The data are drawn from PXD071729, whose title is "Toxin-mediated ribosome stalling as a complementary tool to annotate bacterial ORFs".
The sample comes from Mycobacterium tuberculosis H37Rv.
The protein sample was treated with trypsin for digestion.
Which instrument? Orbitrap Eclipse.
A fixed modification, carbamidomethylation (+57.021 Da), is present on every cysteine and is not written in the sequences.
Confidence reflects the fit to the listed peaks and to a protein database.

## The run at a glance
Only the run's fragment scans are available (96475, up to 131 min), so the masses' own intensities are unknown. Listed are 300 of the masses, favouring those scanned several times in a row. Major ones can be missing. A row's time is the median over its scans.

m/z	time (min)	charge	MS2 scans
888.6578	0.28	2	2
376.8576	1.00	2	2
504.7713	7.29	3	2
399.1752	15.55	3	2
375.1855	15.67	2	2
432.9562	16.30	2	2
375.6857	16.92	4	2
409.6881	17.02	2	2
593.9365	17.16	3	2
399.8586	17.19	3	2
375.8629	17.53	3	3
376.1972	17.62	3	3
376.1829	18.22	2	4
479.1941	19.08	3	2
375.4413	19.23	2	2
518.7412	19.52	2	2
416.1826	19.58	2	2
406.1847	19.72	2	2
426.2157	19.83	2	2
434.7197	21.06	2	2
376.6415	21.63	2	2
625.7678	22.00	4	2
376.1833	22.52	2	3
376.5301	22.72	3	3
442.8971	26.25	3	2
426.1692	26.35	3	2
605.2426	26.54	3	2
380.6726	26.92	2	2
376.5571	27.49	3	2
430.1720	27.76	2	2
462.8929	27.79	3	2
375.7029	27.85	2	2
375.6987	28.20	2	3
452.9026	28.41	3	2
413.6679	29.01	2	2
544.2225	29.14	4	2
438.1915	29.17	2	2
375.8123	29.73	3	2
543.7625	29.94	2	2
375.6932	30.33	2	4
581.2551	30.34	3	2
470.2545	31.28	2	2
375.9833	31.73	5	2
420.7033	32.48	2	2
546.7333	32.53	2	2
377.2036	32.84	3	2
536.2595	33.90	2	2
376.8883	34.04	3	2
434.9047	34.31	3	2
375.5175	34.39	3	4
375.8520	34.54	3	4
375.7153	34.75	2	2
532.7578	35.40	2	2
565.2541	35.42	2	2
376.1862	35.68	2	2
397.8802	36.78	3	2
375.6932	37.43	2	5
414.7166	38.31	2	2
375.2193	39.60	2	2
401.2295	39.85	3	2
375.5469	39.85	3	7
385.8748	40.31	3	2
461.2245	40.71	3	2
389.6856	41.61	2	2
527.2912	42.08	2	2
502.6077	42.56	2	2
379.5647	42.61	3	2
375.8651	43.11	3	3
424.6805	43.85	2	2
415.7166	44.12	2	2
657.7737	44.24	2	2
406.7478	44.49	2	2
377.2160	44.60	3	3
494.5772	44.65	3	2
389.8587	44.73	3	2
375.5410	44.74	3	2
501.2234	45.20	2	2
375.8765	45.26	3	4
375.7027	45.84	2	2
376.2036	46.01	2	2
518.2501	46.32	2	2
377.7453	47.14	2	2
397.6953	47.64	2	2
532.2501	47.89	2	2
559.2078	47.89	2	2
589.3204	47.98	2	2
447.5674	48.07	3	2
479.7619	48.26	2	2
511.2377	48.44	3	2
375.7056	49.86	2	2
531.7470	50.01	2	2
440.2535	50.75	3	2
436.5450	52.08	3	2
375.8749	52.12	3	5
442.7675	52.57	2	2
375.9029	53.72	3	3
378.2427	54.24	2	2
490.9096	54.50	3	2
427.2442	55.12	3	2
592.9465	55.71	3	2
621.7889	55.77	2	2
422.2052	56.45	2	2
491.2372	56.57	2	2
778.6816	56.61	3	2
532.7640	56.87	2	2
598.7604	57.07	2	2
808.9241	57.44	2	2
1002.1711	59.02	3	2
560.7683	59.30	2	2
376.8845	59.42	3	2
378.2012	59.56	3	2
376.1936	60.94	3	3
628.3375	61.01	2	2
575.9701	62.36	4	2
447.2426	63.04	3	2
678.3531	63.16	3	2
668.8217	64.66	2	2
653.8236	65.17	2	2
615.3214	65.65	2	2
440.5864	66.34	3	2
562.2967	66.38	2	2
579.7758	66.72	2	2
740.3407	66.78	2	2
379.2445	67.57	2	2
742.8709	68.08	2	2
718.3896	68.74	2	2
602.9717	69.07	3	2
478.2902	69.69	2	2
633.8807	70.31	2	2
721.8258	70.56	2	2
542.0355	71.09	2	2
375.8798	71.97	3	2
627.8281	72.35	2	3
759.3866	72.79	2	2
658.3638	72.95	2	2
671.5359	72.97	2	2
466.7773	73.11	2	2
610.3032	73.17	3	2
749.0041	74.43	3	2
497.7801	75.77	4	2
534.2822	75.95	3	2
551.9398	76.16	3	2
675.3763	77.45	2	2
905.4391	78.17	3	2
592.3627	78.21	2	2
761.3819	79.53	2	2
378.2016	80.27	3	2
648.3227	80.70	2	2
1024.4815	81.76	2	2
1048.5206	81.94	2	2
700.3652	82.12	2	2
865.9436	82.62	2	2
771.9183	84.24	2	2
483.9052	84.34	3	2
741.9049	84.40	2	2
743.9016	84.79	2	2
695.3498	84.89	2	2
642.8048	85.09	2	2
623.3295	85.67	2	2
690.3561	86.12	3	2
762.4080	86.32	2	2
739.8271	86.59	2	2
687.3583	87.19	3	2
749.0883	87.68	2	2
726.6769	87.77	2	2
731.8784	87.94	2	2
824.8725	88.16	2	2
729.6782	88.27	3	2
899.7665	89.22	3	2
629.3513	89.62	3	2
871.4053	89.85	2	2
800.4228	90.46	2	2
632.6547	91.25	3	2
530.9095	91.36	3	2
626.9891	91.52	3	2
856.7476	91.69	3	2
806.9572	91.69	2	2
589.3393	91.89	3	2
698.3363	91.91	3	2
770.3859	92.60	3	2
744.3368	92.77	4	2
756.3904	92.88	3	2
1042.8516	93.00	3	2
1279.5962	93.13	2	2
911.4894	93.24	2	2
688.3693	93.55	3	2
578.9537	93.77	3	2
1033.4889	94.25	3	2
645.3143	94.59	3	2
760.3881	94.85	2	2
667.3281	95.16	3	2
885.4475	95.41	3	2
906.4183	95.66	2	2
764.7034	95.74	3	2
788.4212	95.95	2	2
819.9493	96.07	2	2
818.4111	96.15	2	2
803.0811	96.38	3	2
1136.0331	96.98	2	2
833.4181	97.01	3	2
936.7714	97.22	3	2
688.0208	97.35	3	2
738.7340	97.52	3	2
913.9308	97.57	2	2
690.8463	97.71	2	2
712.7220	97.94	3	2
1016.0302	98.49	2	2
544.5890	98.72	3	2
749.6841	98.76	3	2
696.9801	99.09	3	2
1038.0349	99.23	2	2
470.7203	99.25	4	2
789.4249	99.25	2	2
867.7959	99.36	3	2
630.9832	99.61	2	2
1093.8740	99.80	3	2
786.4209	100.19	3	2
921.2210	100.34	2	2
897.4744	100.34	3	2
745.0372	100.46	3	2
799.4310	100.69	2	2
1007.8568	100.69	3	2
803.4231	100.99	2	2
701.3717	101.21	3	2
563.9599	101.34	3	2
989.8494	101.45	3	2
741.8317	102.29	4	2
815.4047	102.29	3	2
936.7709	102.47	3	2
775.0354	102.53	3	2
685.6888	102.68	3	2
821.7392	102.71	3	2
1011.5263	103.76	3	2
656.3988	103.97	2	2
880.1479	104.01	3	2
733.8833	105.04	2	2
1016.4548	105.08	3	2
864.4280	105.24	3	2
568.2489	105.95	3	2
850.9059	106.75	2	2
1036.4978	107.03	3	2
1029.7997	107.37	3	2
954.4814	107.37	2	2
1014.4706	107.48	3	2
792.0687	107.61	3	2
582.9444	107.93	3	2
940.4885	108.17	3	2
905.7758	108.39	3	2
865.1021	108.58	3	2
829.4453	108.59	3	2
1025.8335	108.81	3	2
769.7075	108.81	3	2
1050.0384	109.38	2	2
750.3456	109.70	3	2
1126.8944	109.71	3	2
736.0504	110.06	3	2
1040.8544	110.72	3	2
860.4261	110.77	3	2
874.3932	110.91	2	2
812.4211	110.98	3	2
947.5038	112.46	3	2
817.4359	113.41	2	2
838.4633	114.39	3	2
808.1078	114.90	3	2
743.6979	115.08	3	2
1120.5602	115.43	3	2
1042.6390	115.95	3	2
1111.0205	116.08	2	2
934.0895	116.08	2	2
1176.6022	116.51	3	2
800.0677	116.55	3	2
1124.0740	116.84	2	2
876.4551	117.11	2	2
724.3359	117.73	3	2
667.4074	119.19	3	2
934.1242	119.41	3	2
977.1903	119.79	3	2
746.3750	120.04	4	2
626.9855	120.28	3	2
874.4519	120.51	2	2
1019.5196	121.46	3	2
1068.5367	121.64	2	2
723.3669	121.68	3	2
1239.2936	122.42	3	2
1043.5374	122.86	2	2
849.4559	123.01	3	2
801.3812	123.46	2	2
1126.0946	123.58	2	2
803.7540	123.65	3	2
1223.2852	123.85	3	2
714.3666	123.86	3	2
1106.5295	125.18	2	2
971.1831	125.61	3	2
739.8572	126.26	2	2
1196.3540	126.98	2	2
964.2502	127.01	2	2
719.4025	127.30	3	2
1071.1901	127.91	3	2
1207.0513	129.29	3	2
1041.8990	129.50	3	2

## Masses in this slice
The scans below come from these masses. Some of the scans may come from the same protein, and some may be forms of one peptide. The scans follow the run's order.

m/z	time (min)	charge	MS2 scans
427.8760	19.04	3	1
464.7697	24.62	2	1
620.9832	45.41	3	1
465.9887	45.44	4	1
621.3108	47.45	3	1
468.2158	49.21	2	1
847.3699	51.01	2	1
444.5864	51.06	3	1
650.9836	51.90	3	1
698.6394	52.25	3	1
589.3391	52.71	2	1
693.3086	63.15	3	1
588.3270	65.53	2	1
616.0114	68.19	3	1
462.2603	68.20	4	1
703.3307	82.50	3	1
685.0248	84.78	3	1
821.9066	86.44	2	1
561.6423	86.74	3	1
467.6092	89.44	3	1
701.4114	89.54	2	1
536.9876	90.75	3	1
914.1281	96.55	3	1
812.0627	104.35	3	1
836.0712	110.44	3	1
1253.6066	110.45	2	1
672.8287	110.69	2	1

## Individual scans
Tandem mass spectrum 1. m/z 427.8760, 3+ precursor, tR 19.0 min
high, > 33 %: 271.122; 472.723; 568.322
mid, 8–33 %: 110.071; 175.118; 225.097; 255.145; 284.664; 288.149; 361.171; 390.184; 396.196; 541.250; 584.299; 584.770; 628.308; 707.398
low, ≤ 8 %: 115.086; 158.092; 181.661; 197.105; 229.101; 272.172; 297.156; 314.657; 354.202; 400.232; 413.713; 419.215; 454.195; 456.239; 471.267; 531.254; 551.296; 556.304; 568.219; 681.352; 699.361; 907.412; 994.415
Labelled peaks: 175.12 y1 +R, 531.25 y5, 628.31 y6 +P, 314.66 y6++, 472.72 y8++ +CR, 541.25 y9++ +H, 361.17 y9+++, 584.77 y10++ +S, 390.18 y10+++, 158.09 y1-NH3, 454.20 internal-PPGSD, 110.07 immonium H
Peptide call: ISHCRPPGSDR
Estimated confidence: firm, 99%
Source protein: PAC2 family protein (Rv2125, O33260)
Further peaks fit a co-eluting peptide: MRPAQPR (2+), giving 272.17 y2, 288.15 b2, 400.23 y3, 456.24 b4, 471.27 y4, 568.32 y5, 584.30 b5, 681.35 b6

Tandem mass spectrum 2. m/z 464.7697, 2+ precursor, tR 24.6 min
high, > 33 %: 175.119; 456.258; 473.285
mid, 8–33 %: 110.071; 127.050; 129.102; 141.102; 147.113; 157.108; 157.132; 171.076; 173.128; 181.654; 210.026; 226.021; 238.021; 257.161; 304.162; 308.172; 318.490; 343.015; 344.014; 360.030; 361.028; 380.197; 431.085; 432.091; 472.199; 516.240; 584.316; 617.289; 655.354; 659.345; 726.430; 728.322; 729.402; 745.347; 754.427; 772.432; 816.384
Labelled peaks: 175.12 y1 +R, 473.29 y4 +QAV, 659.35 y6 +AD, 772.43 y7 +L, 456.26 b4, 584.32 b5 +Q, 655.35 b6 +A, 754.43 b7 +V, 157.11 y1-H2O, 257.16 y2-NH3, 726.43 a7
Peptide call: RLADQAVR
Estimated confidence: firm, 99%
Source protein: Uncharacterized protein (Rv2809, I6YEF3)

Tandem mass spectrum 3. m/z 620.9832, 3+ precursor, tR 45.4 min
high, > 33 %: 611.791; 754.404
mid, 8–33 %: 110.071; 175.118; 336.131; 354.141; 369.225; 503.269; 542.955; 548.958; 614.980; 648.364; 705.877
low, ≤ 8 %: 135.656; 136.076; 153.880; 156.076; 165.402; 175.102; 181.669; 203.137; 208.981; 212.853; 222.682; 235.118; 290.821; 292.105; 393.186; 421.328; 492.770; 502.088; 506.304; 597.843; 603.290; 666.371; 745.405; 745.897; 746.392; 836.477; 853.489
Labelled peaks: 175.12 y1 +R, 369.23 y3 +PP, 597.84 y12++, 648.36 y13++ +T, 705.88 y14++ +D, 754.40 y15++ +P, 503.27 y15+++, 548.96 y16+++ +H, 354.14 b3 +TDH, 666.37 y6-NH3, 836.48 y8-NH3, 745.41 y15-H2O++, 745.90 y15-NH3++, 336.13 b3-H2O, 614.98 precursor-H2O+++, 235.12 internal-HP, 110.07 immonium H, 746.39 y15-NH3++ iso1
Peptide call: TDHPDTGNGIGLTGRPPR
Estimated confidence: good, 90%
Source protein: Uncharacterized protein Rv1708 (Rv1708, P9WLT1)

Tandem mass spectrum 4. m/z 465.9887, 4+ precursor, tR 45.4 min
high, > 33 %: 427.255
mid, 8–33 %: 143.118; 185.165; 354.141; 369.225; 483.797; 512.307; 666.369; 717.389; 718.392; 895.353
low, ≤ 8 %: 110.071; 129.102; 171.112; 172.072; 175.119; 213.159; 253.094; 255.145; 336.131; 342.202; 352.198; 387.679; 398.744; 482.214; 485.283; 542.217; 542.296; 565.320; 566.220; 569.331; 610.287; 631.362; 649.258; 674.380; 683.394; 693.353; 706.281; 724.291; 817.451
Same neutral mass as scan 3, at another charge and at about the same time. The peaks in common include that scan's b3, y1 and y3.
Labelled peaks: 175.12 y1 +R, 369.23 y3 +PP, 683.39 y6 +TGR, 342.20 y6++, 398.74 y7++ +L, 427.26 y8++ +G, 483.80 y9++ +I, 512.31 y10++ +G, 569.33 y11++ +N, 354.14 b3 +TDH, 566.22 b5 +PD, 724.29 b7 +TG, 895.35 b9 +NG, 255.15 y2-NH3, 352.20 y3-NH3, 565.32 y5-NH3, 666.37 y6-NH3, 336.13 b3-H2O, 649.26 b6-H2O, 706.28 b7-H2O, 143.12 internal-GI-CO, 171.11 internal-GI, 172.07 internal-GN, 253.09 internal-DH, 542.22 internal-PDTGNG, 110.07 immonium H
Peptide call: TDHPDTGNGIGLTGRPPR
Estimated confidence: firm, 99%
Source protein: Uncharacterized protein Rv1708 (Rv1708, P9WLT1)

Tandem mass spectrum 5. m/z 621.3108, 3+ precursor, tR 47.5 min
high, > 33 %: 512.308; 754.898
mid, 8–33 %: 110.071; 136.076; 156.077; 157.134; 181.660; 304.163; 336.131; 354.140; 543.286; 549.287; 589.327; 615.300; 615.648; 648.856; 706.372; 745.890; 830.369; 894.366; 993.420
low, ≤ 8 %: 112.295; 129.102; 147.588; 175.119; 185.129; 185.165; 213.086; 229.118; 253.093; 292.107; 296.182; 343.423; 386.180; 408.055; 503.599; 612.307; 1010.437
Compared with scan 3, the neutral mass is about 0.98 Da heavier. The peaks in common include that scan's b3 and y1. Shifted by that mass, divided by the ion's charge: scan 3's y13++ to 648.86, y14++ to 706.37, y15++ to 754.90, y15+++ to 503.60, y16+++ to 549.29.
Labelled peaks: 175.12 y1 +R, 512.31 y10++, 648.86 y13++ +TGN[Deamidated], 706.37 y14++ +D, 754.90 y15++ +P, 503.60 y15+++, 549.29 y16+++ +H, 354.14 b3 +TDH, 589.33 y12-H2O++, 745.89 y15-H2O++, 336.13 b3-H2O, 615.30 precursor-H2O+++, 213.09 internal-PD, 253.09 internal-DH, 110.07 immonium H
Peptide call: TDHPDTGN[Deamidated]GIGLTGRPPR
Estimated confidence: good, 90%
Source protein: Uncharacterized protein Rv1708 (Rv1708, P9WLT1)

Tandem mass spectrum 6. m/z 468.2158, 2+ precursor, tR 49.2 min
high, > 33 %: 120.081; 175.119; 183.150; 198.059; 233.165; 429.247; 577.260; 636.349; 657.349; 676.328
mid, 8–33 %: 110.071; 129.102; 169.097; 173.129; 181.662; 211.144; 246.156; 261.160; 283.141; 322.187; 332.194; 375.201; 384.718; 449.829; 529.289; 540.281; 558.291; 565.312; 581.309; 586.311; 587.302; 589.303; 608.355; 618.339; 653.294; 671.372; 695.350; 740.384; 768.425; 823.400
Labelled peaks: 175.12 y1 +R, 529.29 y4 +PAW, 586.31 y5 +G, 657.35 y6 +A
Peptide call: M[Oxidation]MAGPAWR
Estimated confidence: tentative, 60%
Alternative assignments: MM[Oxidation]AGPAWR (speculative, 35%)
Same sequence; the site is what is uncertain.
Source protein: L-aspartate oxidase (nadB, A0A0E8TVV2)
Further peaks fit a co-eluting peptide: ALHSVGAPLEPGQK (3+), giving 322.19 b3, 332.19 y3, 429.25 y4, 558.29 y5, 565.31 b6, 636.35 b7, 671.37 y6, 768.43 y7

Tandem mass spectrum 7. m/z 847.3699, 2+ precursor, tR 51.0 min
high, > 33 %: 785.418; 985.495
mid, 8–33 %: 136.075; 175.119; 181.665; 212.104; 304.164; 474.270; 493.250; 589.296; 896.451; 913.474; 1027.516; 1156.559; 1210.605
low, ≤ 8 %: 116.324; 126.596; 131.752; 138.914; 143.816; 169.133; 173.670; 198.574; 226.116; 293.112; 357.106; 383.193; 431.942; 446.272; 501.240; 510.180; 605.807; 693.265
Labelled peaks: 175.12 y1 +R, 304.16 y2 +E, 474.27 y4 +AV, 589.30 y5 +D, 785.42 y7 +PV, 913.47 y8 +Q, 1027.52 y9 +N, 1156.56 y10 +E, 896.45 y8-NH3, 357.11 b4-H2O, 293.11 internal-YE, 383.19 internal-PVDA, 136.08 immonium Y
Peptide call: GDSDYENQPVDAVER
Estimated confidence: firm, 99%
Source protein: Uncharacterized protein (Rv2809, I6YEF3)

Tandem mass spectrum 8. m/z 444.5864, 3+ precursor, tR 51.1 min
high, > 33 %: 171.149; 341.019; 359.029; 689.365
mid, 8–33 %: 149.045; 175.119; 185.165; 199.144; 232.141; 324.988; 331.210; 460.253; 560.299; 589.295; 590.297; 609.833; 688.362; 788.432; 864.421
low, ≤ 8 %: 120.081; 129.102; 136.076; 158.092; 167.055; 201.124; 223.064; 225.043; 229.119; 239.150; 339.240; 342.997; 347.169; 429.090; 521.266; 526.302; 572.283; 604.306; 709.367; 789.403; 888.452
Labelled peaks: 175.12 y1 +R, 331.21 y3 +GV, 604.31 y6 +GTD, 864.42 y8 +PY, 560.30 y10++ +VR, 609.83 y11++ +V, 158.09 y1-NH3, 521.27 b10-NH3++, 185.17 a2, 136.08 immonium Y
Peptide call: IVVRPYGTDGVR
Estimated confidence: firm, 99%
Source protein: Aromatic amino acid aminotransferase (pat, P9WML5)
Further peaks fit a co-eluting peptide: VVVEIDGR (2+), giving 199.14 b2, 232.14 y2, 347.17 y3, 460.25 y4, 589.30 y5, 688.36 y6

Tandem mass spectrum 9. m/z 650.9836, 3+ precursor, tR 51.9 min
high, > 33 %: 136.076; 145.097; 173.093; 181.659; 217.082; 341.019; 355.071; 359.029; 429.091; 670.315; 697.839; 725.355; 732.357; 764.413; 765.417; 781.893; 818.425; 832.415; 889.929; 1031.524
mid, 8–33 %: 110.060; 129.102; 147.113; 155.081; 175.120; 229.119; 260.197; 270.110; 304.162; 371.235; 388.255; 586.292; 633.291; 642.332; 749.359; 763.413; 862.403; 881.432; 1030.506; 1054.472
Labelled peaks: 147.11 y1 +K, 260.20 y2 +L, 388.26 y3 +Q, 818.43 y7, 1030.51 y9 +PD, 732.36 y12++ +NRY, 781.89 y13++ +V, 832.42 y14++ +T, 889.93 y15++ +D, 173.09 b2 +AT, 129.10 y1-H2O, 155.08 b2-H2O, 270.11 b3-H2O, 145.10 a2, 217.08 internal-TD, 136.08 immonium Y
Peptide call: ATDTVNRYPDNGCVQLK
Estimated confidence: firm, 99%
Source protein: Aromatic amino acid aminotransferase (pat, P9WML5)

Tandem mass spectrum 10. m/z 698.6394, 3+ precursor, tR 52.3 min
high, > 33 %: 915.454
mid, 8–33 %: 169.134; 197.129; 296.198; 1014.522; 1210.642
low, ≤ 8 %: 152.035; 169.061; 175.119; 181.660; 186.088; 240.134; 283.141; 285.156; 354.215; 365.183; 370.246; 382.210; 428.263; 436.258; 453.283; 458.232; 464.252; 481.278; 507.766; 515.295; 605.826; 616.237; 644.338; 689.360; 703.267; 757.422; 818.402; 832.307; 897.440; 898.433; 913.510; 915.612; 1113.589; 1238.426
Labelled peaks: 175.12 y1 +R, 428.26 y4 +GPV, 515.30 y5 +S, 644.34 y6 +E, 757.42 y7 +L, 913.51 y9 +GV, 616.24 b6, 703.27 b7 +S, 832.31 b8 +E, 1238.43 b12, 354.22 y3-NH3
Peptide call: RGGDDDSEM[Oxidation]SDGVLESGPVR
Estimated confidence: good, 90%
Source protein: Sensory transduction protein RegX3 (regX3, P9WGL9)
Further peaks fit a co-eluting peptide: GQPVVPEGSAGIER (2+), giving 186.09 b2, 283.14 b3, 382.21 b4, 481.28 b5, 689.36 y7, 818.40 y8, 915.45 y9, 1014.52 y10, 1113.59 y11, 1210.64 y12

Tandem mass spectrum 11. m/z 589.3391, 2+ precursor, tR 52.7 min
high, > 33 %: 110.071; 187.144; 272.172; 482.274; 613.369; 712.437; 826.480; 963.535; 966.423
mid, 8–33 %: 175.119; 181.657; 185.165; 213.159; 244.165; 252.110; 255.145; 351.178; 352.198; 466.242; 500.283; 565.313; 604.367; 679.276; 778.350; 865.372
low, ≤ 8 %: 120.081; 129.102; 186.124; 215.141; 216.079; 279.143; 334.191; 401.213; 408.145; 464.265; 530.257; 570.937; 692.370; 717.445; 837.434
Labelled peaks: 175.12 y1 +R, 272.17 y2 +P, 401.21 y3 +E, 500.28 y4 +V, 613.37 y5 +L, 712.44 y6 +V, 826.48 y7 +N, 963.54 y8 +H, 482.27 y8++, 215.14 b2 +TI, 352.20 b3 +H, 466.24 b4 +N, 565.31 b5 +V, 255.15 y2-NH3, 334.19 b3-H2O, 187.14 a2, 185.17 internal-VL-CO, 213.16 internal-VL, 252.11 internal-HN, 351.18 internal-HNV, 464.27 internal-IHNV, 110.07 immonium H
Peptide call: TIHNVLVEPR
Estimated confidence: firm, 99%
Source protein: Uncharacterized protein Rv1708 (Rv1708, P9WLT1)

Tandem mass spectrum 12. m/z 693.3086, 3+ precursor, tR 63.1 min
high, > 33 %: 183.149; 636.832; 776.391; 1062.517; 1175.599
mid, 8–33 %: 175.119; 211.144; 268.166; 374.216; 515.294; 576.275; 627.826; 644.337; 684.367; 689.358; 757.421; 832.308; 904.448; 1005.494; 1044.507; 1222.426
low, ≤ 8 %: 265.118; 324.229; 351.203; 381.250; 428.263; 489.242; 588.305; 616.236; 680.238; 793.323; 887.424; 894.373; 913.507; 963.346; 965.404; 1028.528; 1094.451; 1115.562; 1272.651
Against scan 10, the neutral mass is about 15.99 Da lighter. The peaks in common include that scan's b6, b8, y1, y4, y5, y6, y7 and y9. Shifted by that mass: that scan's b12 to 1222.43.
Labelled peaks: 175.12 y1 +R, 428.26 y4 +GPV, 515.29 y5 +S, 644.34 y6 +E, 757.42 y7 +L, 913.51 y9 +GV, 1028.53 y10 +D, 1115.56 y11 +S, 616.24 b6, 832.31 b8 +SE, 963.35 b9 +M, 1222.43 b12 +SDG
Peptide call: RGGDDDSEMSDGVLESGPVR
Estimated confidence: firm, 99%
Source protein: Sensory transduction protein RegX3 (regX3, P9WGL9)
Further peaks fit a co-eluting peptide: LPIGTQSLSDAQR (2+), giving 211.14 b2, 324.23 b3, 374.22 y3, 381.25 b4, 489.24 y4, 576.28 y5, 689.36 y6, 776.39 y7, 904.45 y8, 1005.49 y9, 1062.52 y10, 1175.60 y11, 1272.65 y12

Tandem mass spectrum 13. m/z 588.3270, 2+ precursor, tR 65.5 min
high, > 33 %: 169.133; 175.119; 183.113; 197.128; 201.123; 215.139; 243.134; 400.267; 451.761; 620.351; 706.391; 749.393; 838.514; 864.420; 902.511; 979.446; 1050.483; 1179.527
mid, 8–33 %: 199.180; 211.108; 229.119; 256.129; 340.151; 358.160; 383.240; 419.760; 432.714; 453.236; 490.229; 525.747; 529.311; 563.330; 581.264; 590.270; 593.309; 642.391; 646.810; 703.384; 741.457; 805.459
Labelled peaks: 175.12 y1 +R, 593.31 y5, 706.39 y6 +I, 805.46 y7 +V, 902.51 y8 +P, 451.76 y8++, 529.31 y5-CH4SO, 642.39 y6-CH4SO, 741.46 y7-CH4SO, 838.51 y8-CH4SO, 419.76 y8-CH4SO++, 256.13 b3-H2O
Peptide call: SSVPVIM[Oxidation]VTAR
Estimated confidence: firm, 99%
Source protein: Sensory transduction protein RegX3 (regX3, P9WGL9)
Further peaks fit a co-eluting peptide: EVEILEADDEGYPKR (3+), giving 229.12 b2, 358.16 b3, 400.27 y3, 563.33 y4, 620.35 y5, 749.39 y6, 864.42 y7, 979.45 y8, 1050.48 y9, 1179.53 y10

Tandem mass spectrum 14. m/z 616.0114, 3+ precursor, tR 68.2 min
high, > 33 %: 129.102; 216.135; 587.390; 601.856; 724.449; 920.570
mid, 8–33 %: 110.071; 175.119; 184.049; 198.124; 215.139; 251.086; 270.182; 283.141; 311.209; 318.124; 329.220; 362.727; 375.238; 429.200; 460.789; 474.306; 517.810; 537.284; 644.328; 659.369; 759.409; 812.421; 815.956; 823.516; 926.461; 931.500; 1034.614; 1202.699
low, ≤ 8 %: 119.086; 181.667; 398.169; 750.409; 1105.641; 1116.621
Labelled peaks: 175.12 y1 +R, 375.24 y3 +TV, 474.31 y4 +V, 587.39 y5 +L, 724.45 y6 +H, 362.73 y6++, 823.52 y7 +V, 920.57 y8 +P, 460.79 y8++, 1034.61 y9 +N, 517.81 y9++, 1202.70 y11 +PA, 601.86 y11++, 659.37 y12++ +D, 759.41 y14++ +EA, 815.96 y15++ +I, 216.14 b2 +SK, 329.22 b3 +I, 644.33 b6 +EAD, 812.42 b8 +PA, 926.46 b9 +N, 750.41 y14-H2O++, 198.12 b2-H2O, 311.21 b3-H2O, 283.14 internal-PAN, 398.17 internal-DPAN, 429.20 internal-IEAD, 110.07 immonium H
Peptide call: SKIEADPANPVHLVTVR
Estimated confidence: firm, 99%
Source protein: Sensory transduction protein RegX3 (regX3, P9WGL9)

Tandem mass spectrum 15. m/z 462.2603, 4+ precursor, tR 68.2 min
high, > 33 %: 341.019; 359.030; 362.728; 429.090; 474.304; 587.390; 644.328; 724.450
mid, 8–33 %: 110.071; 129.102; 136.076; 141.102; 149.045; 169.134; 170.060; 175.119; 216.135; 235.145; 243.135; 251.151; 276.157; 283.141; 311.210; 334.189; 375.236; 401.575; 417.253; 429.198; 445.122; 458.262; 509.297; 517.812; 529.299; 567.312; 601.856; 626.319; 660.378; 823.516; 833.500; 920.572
The same neutral mass as scan 14, in a different charge state and at about the same time. Recurring here: scan 14's y4, y5, y6, y6++, y7, y8, y9++ and y11++.
Labelled peaks: 175.12 y1 +R, 375.24 y3 +TV, 474.30 y4 +V, 587.39 y5 +L, 724.45 y6 +H, 362.73 y6++, 823.52 y7 +V, 920.57 y8 +P, 517.81 y9++ +N, 601.86 y11++ +PA, 401.58 y11+++, 216.14 b2 +SK, 458.26 b4 +IE, 529.30 b5 +A, 644.33 b6 +D, 509.30 y9-NH3++, 311.21 b3-H2O, 626.32 b6-H2O, 243.14 internal-IE, 251.15 internal-HL, 283.14 internal-PAN, 334.19 internal-PVH, 429.20 internal-IEAD, 110.07 immonium H
Peptide call: SKIEADPANPVHLVTVR
Estimated confidence: firm, 99%
Source protein: Sensory transduction protein RegX3 (regX3, P9WGL9)

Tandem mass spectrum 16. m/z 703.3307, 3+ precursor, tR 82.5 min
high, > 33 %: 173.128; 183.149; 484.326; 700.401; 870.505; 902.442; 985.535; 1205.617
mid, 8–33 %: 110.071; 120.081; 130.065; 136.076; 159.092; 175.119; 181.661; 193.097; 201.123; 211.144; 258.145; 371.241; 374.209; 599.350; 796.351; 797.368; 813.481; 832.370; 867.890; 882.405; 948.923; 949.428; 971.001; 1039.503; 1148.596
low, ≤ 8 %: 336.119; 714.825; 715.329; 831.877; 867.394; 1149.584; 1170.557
Labelled peaks: 175.12 y1 +R, 902.44 y7, 1039.50 y8 +H, 1170.56 y9 +M, 714.83 y12++ +GSN, 796.35 y13++ +Y, 831.88 y14++ +A, 867.39 y15++ +A, 948.92 y16++ +Y, 211.14 b2 +PL, 374.21 b3 +Y, 183.15 a2, 110.07 immonium H, 136.08 immonium Y, 715.33 y12++ iso1, 867.89 y15++ iso1, 949.43 y16++ iso1
Peptide call: PLYAAYGSNMHPEQMLER selected as M+1
Estimated confidence: firm, 99%
Source protein: Conserved protein (Rv3304, O53356)

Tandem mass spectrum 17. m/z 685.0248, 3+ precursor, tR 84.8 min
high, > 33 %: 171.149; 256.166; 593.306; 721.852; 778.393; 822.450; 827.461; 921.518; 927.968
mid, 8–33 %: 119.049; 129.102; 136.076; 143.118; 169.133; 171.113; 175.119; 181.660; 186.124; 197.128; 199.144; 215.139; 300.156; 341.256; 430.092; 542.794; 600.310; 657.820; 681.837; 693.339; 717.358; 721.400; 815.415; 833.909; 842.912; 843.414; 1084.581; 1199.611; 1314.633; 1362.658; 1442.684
Labelled peaks: 175.12 y1 +R, 593.31 y5, 721.40 y6 +K, 822.45 y7 +T, 921.52 y8 +V, 1084.58 y9 +Y, 542.79 y9++, 1199.61 y10 +D, 600.31 y10++, 1314.63 y11 +D, 657.82 y11++, 693.34 y12++ +A, 1442.68 y13 +G, 721.85 y13++, 778.39 y14++ +L, 842.91 y15++ +E, 927.97 y17++ +GL, 199.14 b2 +VV, 256.17 b3 +G, 833.91 y15-H2O++, 171.15 a2, 143.12 internal-GL-CO, 171.11 internal-GL, 300.16 internal-GLE, 136.08 immonium Y, 843.41 y15++ iso1
Peptide call: VVGLELGADDYVTKPYSAR
Estimated confidence: firm, 99%
Source protein: Sensory transduction protein RegX3 (regX3, P9WGL9)

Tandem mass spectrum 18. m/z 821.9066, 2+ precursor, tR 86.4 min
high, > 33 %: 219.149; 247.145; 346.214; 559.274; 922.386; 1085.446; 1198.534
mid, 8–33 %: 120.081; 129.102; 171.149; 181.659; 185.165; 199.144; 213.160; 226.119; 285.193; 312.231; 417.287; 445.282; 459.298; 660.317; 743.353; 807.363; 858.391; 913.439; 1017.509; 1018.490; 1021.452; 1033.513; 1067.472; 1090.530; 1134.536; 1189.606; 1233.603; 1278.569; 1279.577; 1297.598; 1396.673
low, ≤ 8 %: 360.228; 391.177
Labelled peaks: 559.27 y5, 660.32 y6 +T, 807.36 y7 +M[Oxidation], 922.39 y8 +D, 1085.45 y9 +Y, 1198.53 y10 +L, 1297.60 y11 +V, 1396.67 y12 +V, 247.15 b2 +VF, 346.21 b3 +V, 445.28 b4 +V, 129.10 y1-H2O, 858.39 y8-CH4SO, 1021.45 y9-CH4SO, 1134.54 y10-CH4SO, 1233.60 y11-CH4SO, 1279.58 y11-H2O, 219.15 a2, 417.29 a4, 171.15 internal-VV-CO, 185.17 internal-VL-CO, 199.14 internal-VV, 213.16 internal-VL, 312.23 internal-VVL, 459.30 internal-FVVL, 120.08 immonium F
Peptide call: VFVVLYDM[Oxidation]TPADEK
Estimated confidence: firm, 99%
Source protein: Conserved protein (Rv3304, O53356)

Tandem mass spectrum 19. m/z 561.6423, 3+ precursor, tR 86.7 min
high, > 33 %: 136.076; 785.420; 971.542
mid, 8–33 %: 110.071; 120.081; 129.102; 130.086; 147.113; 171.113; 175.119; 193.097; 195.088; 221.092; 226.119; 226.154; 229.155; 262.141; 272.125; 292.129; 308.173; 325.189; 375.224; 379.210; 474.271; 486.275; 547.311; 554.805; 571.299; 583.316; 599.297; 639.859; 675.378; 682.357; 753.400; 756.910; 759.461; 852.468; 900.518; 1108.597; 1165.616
Labelled peaks: 147.11 y1 +K, 262.14 y2 +D, 375.22 y3 +L, 547.31 y5 +TA, 759.46 y7 +VI, 971.54 y9 +PD, 486.28 y9++, 1108.60 y10 +H, 554.81 y10++, 1165.62 y11 +G, 583.32 y11++, 639.86 y12++ +I, 675.38 y13++ +A, 756.91 y14++ +Y, 785.42 y15++ +G, 171.11 b2 +IG, 129.10 y1-H2O, 130.09 y1-NH3, 193.10 internal-GY-CO, 195.09 internal-GH, 221.09 internal-GY, 292.13 internal-GYA, 308.17 internal-IGH, 379.21 internal-AIGH, 110.07 immonium H, 136.08 immonium Y
Peptide call: IGYAIGHPDVITALDK
Estimated confidence: firm, 99%
Source protein: Aromatic amino acid aminotransferase (pat, P9WML5)
Further peaks fit a co-eluting peptide: DGVVAAMLYGK (2+), giving 272.13 b3, 682.36 y6, 753.40 y7, 852.47 y8

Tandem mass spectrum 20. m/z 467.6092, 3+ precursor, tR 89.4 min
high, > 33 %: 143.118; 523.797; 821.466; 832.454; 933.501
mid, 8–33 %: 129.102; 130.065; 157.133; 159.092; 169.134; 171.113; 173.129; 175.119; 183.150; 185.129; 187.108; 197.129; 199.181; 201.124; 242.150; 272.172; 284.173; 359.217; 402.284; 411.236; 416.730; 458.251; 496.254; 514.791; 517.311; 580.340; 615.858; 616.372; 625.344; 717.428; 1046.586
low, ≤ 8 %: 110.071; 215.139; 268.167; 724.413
Labelled peaks: 175.12 y1 +R, 402.28 y3 +KV, 517.31 y4 +D, 717.43 y6 +TV, 359.22 y6++, 832.45 y7 +D, 416.73 y7++, 933.50 y8 +T, 1046.59 y9 +L, 523.80 y9++, 580.34 y10++ +L, 615.86 y11++ +A, 171.11 b2 +GL, 242.15 b3 +A, 458.25 y8-H2O++, 514.79 y9-H2O++, 143.12 a2, 157.13 internal-LA-CO, 173.13 internal-TV-CO, 185.13 internal-LA, 197.13 internal-LT-H2O, 201.12 internal-TV, 215.14 internal-LT
Peptide call: GLALLTDTVDKVR
Estimated confidence: firm, 99%
Source protein: Uncharacterized protein Rv1708 (Rv1708, P9WLT1)

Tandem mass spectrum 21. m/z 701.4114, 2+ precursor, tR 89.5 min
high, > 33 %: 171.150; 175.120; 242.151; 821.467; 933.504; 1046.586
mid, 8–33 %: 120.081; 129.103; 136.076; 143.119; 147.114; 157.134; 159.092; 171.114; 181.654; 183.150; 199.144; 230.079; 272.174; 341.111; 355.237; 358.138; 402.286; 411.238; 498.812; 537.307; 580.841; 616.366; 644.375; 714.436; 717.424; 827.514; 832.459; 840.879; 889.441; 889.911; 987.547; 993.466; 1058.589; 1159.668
Labelled peaks: 175.12 y1 +R, 402.29 y3 +KV, 717.42 y6 +TVD, 832.46 y7 +D, 933.50 y8 +T, 1046.59 y9 +L, 1159.67 y10 +L, 171.11 b2 +GL, 242.15 b3 +A, 355.24 b4 +L, 143.12 a2
Peptide call: GLALLTDTVDKVR selected as M+1
Estimated confidence: firm, 99%
Source protein: Uncharacterized protein Rv1708 (Rv1708, P9WLT1)

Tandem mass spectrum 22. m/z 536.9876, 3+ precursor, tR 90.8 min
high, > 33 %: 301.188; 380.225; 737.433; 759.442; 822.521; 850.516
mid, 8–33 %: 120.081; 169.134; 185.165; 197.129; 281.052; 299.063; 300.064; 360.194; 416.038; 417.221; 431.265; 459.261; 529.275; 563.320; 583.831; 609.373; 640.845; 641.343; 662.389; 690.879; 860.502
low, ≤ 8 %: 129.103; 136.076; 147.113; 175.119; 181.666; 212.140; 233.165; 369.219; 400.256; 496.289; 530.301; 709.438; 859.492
Labelled peaks: 147.11 y1 +K, 301.19 y3 +PG, 400.26 y4 +V, 563.32 y5 +Y, 662.39 y6 +V, 759.44 y7 +P, 380.23 y7++, 496.29 b4, 609.37 b5 +L, 737.43 b7 +AG, 369.22 b7++, 850.52 b8 +L, 129.10 y1-H2O, 175.12 b3-H2O++, 709.44 a7, 822.52 a8, 169.13 internal-PV-CO, 197.13 internal-PV, 360.19 internal-PVY, 459.26 internal-PVYV, 136.08 immonium Y
Peptide call: LRPELAGLPVYVPGK
Estimated confidence: firm, 99%
Source protein: Aromatic amino acid aminotransferase (pat, P9WML5)

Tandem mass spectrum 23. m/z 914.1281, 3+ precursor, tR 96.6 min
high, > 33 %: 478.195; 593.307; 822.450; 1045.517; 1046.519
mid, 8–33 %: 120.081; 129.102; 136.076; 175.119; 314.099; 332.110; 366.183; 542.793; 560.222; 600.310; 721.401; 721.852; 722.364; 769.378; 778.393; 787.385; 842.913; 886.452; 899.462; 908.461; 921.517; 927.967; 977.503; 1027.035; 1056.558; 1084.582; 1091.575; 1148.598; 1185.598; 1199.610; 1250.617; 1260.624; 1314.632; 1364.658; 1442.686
Against scan 17, this peptide measures about 687.31 Da heavier. The peaks in common include scan 17's y10, y10++, y11, y13, y13++, y14++, y15++ and y17++. Moved by the same mass: scan 17's b2 to 886.45 (b8 here).
Labelled peaks: 175.12 y1 +R, 593.31 y5, 721.40 y6 +K, 822.45 y7 +T, 921.52 y8 +V, 1084.58 y9 +Y, 542.79 y9++, 1199.61 y10 +D, 600.31 y10++, 1314.63 y11 +D, 1442.69 y13 +GA, 721.85 y13++, 778.39 y14++ +L, 842.91 y15++ +E, 899.46 y16++ +L, 927.97 y17++ +G, 977.50 y18++ +V, 1027.04 y19++ +V, 1148.60 y21++ +DK, 332.11 b3 +DSE, 560.22 b5 +ID, 787.39 b7 +KV, 886.45 b8 +V, 1056.56 b10 +GL, 1185.60 b11 +E, 314.10 b3-H2O, 769.38 b7-H2O, 908.46 precursor-NH3+++, 136.08 immonium Y
Peptide call: DSEIDKVVGLELGADDYVTKPYSAR
Estimated confidence: firm, 99%
Source protein: Sensory transduction protein RegX3 (regX3, P9WGL9)

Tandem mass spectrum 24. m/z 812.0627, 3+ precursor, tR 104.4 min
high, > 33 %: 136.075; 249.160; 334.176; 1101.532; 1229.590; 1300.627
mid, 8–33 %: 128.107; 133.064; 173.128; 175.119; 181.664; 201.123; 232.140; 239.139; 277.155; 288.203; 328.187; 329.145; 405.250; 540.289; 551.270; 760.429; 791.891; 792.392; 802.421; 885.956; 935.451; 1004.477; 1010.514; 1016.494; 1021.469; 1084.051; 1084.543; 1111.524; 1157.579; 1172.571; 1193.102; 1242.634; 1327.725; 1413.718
Labelled peaks: 175.12 y1 +R, 288.20 y2 +L, 540.29 y4 +HD, 802.42 y6 +YV, 1004.48 y8 +SD, 1101.53 y9 +P, 551.27 y9++, 1172.57 y10 +A, 1229.59 y11 +G, 1300.63 y12 +A, 1413.72 y13 +I, 277.16 b2 +YL, 334.18 b3 +G, 1021.47 b10, 249.16 a2, 329.15 internal-ADAA, 136.08 immonium Y
Peptide call: YLGVMADAAEIAGAPSDYVHDLR
Estimated confidence: firm, 99%
Source protein: Conserved protein (Rv3304, O53356)

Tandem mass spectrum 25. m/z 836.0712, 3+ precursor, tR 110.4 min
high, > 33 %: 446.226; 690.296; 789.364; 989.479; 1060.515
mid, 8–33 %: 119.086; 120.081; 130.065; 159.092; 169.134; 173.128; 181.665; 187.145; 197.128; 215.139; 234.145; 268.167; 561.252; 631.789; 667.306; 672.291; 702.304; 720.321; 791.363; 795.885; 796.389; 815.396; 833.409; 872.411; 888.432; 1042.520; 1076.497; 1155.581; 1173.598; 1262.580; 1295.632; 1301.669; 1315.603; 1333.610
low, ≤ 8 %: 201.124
Labelled peaks: 234.15 y2 +SK, 446.23 y4 +PD, 561.25 y5 +D, 690.30 y6 +E, 789.36 y7 +V, 888.43 y8 +V, 989.48 y9 +T, 1060.52 y10 +A, 1173.60 y11 +L, 1301.67 y13 +GA, 215.14 b2 +LT, 720.32 b7, 833.41 b8 +I, 1262.58 b12, 1333.61 b13 +A, 672.29 y6-H2O, 197.13 b2-H2O, 702.30 b7-H2O, 815.40 b8-H2O, 872.41 b9-H2O, 1315.60 b13-H2O, 187.15 a2, 173.13 internal-TV-CO, 201.12 internal-TV, 120.08 immonium F, 159.09 immonium W
Peptide call: LTFGGEDIGWEGALATVVEDPDSK
Estimated confidence: firm, 99%
Source protein: Conserved protein (Rv3304, O53356)

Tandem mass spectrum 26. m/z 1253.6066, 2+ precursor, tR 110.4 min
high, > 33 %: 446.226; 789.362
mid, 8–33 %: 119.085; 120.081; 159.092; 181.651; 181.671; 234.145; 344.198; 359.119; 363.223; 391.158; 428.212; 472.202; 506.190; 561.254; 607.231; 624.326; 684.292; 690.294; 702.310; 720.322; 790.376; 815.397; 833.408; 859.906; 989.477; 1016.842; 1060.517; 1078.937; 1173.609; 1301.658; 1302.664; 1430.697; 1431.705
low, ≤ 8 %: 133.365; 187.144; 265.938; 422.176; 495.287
Same neutral mass as scan 25, at another charge and at about the same time. Shared peaks include that scan's y4, y5, y6, y7, y9, y10, y11 and y13.
Labelled peaks: 234.15 y2 +SK, 446.23 y4 +PD, 561.25 y5 +D, 690.29 y6 +E, 789.36 y7 +V, 989.48 y9 +TV, 1060.52 y10 +A, 1173.61 y11 +L, 1301.66 y13 +GA, 1430.70 y14 +E, 720.32 b7, 833.41 b8 +I, 428.21 y4-H2O, 344.20 b3-H2O, 702.31 b7-H2O, 815.40 b8-H2O, 187.14 a2, 359.12 internal-GGED, 120.08 immonium F, 159.09 immonium W, 1302.66 y13 iso1, 1431.71 y14 iso1
Peptide call: LTFGGEDIGWEGALATVVEDPDSK
Estimated confidence: firm, 99%
Source protein: Conserved protein (Rv3304, O53356)

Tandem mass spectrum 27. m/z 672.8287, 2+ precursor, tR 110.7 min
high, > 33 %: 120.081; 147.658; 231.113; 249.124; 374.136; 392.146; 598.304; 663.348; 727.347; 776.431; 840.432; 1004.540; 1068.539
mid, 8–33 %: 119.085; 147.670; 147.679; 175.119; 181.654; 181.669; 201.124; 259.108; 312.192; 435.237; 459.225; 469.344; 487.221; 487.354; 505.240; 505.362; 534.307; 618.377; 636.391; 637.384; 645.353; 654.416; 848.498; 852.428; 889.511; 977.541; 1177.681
Labelled peaks: 175.12 y1 +R, 435.24 y3 +LM[Oxidation], 598.30 y4 +Y, 727.35 y5 +E, 840.43 y6 +L, 1068.54 y8 +DL, 392.15 b3 +EFD, 534.31 y4-CH4SO, 663.35 y5-CH4SO, 776.43 y6-CH4SO, 889.51 y7-CH4SO, 1004.54 y8-CH4SO, 259.11 b2-H2O, 374.14 b3-H2O, 487.22 b4-H2O, 249.12 a2, 120.08 immonium F
Peptide call: EFDLLEYLM[Oxidation]R
Estimated confidence: firm, 99%
Source protein: Sensory transduction protein RegX3 (regX3, P9WGL9)

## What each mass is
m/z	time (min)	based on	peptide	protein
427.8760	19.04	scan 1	ISHCRPPGSDR	PAC2 family protein (O33260)
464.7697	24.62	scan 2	RLADQAVR	Uncharacterized protein (I6YEF3)
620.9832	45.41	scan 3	TDHPDTGNGIGLTGRPPR	Rv1708
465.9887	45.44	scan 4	TDHPDTGNGIGLTGRPPR	Rv1708
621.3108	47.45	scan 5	TDHPDTGN[Deamidated]GIGLTGRPPR	Rv1708
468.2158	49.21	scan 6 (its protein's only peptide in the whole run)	M[Oxidation]MAGPAWR (site uncertain)	nadB (rests on one peptide)
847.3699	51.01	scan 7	GDSDYENQPVDAVER	Uncharacterized protein (I6YEF3)
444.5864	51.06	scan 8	IVVRPYGTDGVR	pat
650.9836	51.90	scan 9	ATDTVNRYPDNGCVQLK	pat
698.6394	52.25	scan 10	RGGDDDSEM[Oxidation]SDGVLESGPVR	regX3
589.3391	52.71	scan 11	TIHNVLVEPR	Rv1708
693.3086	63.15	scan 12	RGGDDDSEMSDGVLESGPVR	regX3
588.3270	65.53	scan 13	SSVPVIM[Oxidation]VTAR	regX3
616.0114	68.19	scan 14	SKIEADPANPVHLVTVR	regX3
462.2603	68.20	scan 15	SKIEADPANPVHLVTVR	regX3
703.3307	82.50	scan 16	PLYAAYGSNMHPEQMLER selected as M+1	Conserved protein (O53356)
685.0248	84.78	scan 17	VVGLELGADDYVTKPYSAR	regX3
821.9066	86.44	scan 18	VFVVLYDM[Oxidation]TPADEK	Conserved protein (O53356)
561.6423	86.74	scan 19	IGYAIGHPDVITALDK	pat
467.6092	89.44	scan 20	GLALLTDTVDKVR	Rv1708
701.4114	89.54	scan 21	GLALLTDTVDKVR selected as M+1	Rv1708
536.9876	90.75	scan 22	LRPELAGLPVYVPGK	pat
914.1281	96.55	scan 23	DSEIDKVVGLELGADDYVTKPYSAR	regX3
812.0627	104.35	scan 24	YLGVMADAAEIAGAPSDYVHDLR	Conserved protein (O53356)
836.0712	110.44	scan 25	LTFGGEDIGWEGALATVVEDPDSK	Conserved protein (O53356)
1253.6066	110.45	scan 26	LTFGGEDIGWEGALATVVEDPDSK	Conserved protein (O53356)
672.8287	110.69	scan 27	EFDLLEYLM[Oxidation]R	regX3

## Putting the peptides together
- Scans 2 and 7: 2 peptides of Uncharacterized protein (Rv2809, I6YEF3). These scans cover residues 51-65 and 69-76 of its 103 residues.
- Scans 3, 4, 5, 11, 20 and 21: 3 peptides of Uncharacterized protein Rv1708 (Rv1708, P9WLT1). These scans cover residues 33-50, 121-130 and 220-232 of its 318 residues.
- Scans 8, 9, 19 and 22: 4 peptides of Aromatic amino acid aminotransferase (pat, P9WML5). These scans cover residues 5-19, 47-63, 226-241 and 319-330 of its 353 residues.
- Scans 10, 12, 13, 14, 15, 17, 23 and 27: 6 peptides of Sensory transduction protein RegX3 (regX3, P9WGL9). These scans cover residues 71-106, 118-137, 158-167 and 203-219 of its 227 residues.
- Scans 16, 18, 24, 25 and 26: 4 peptides of Conserved protein (Rv3304, O53356). These scans cover residues 2-19, 36-73 and 124-146 of its 159 residues.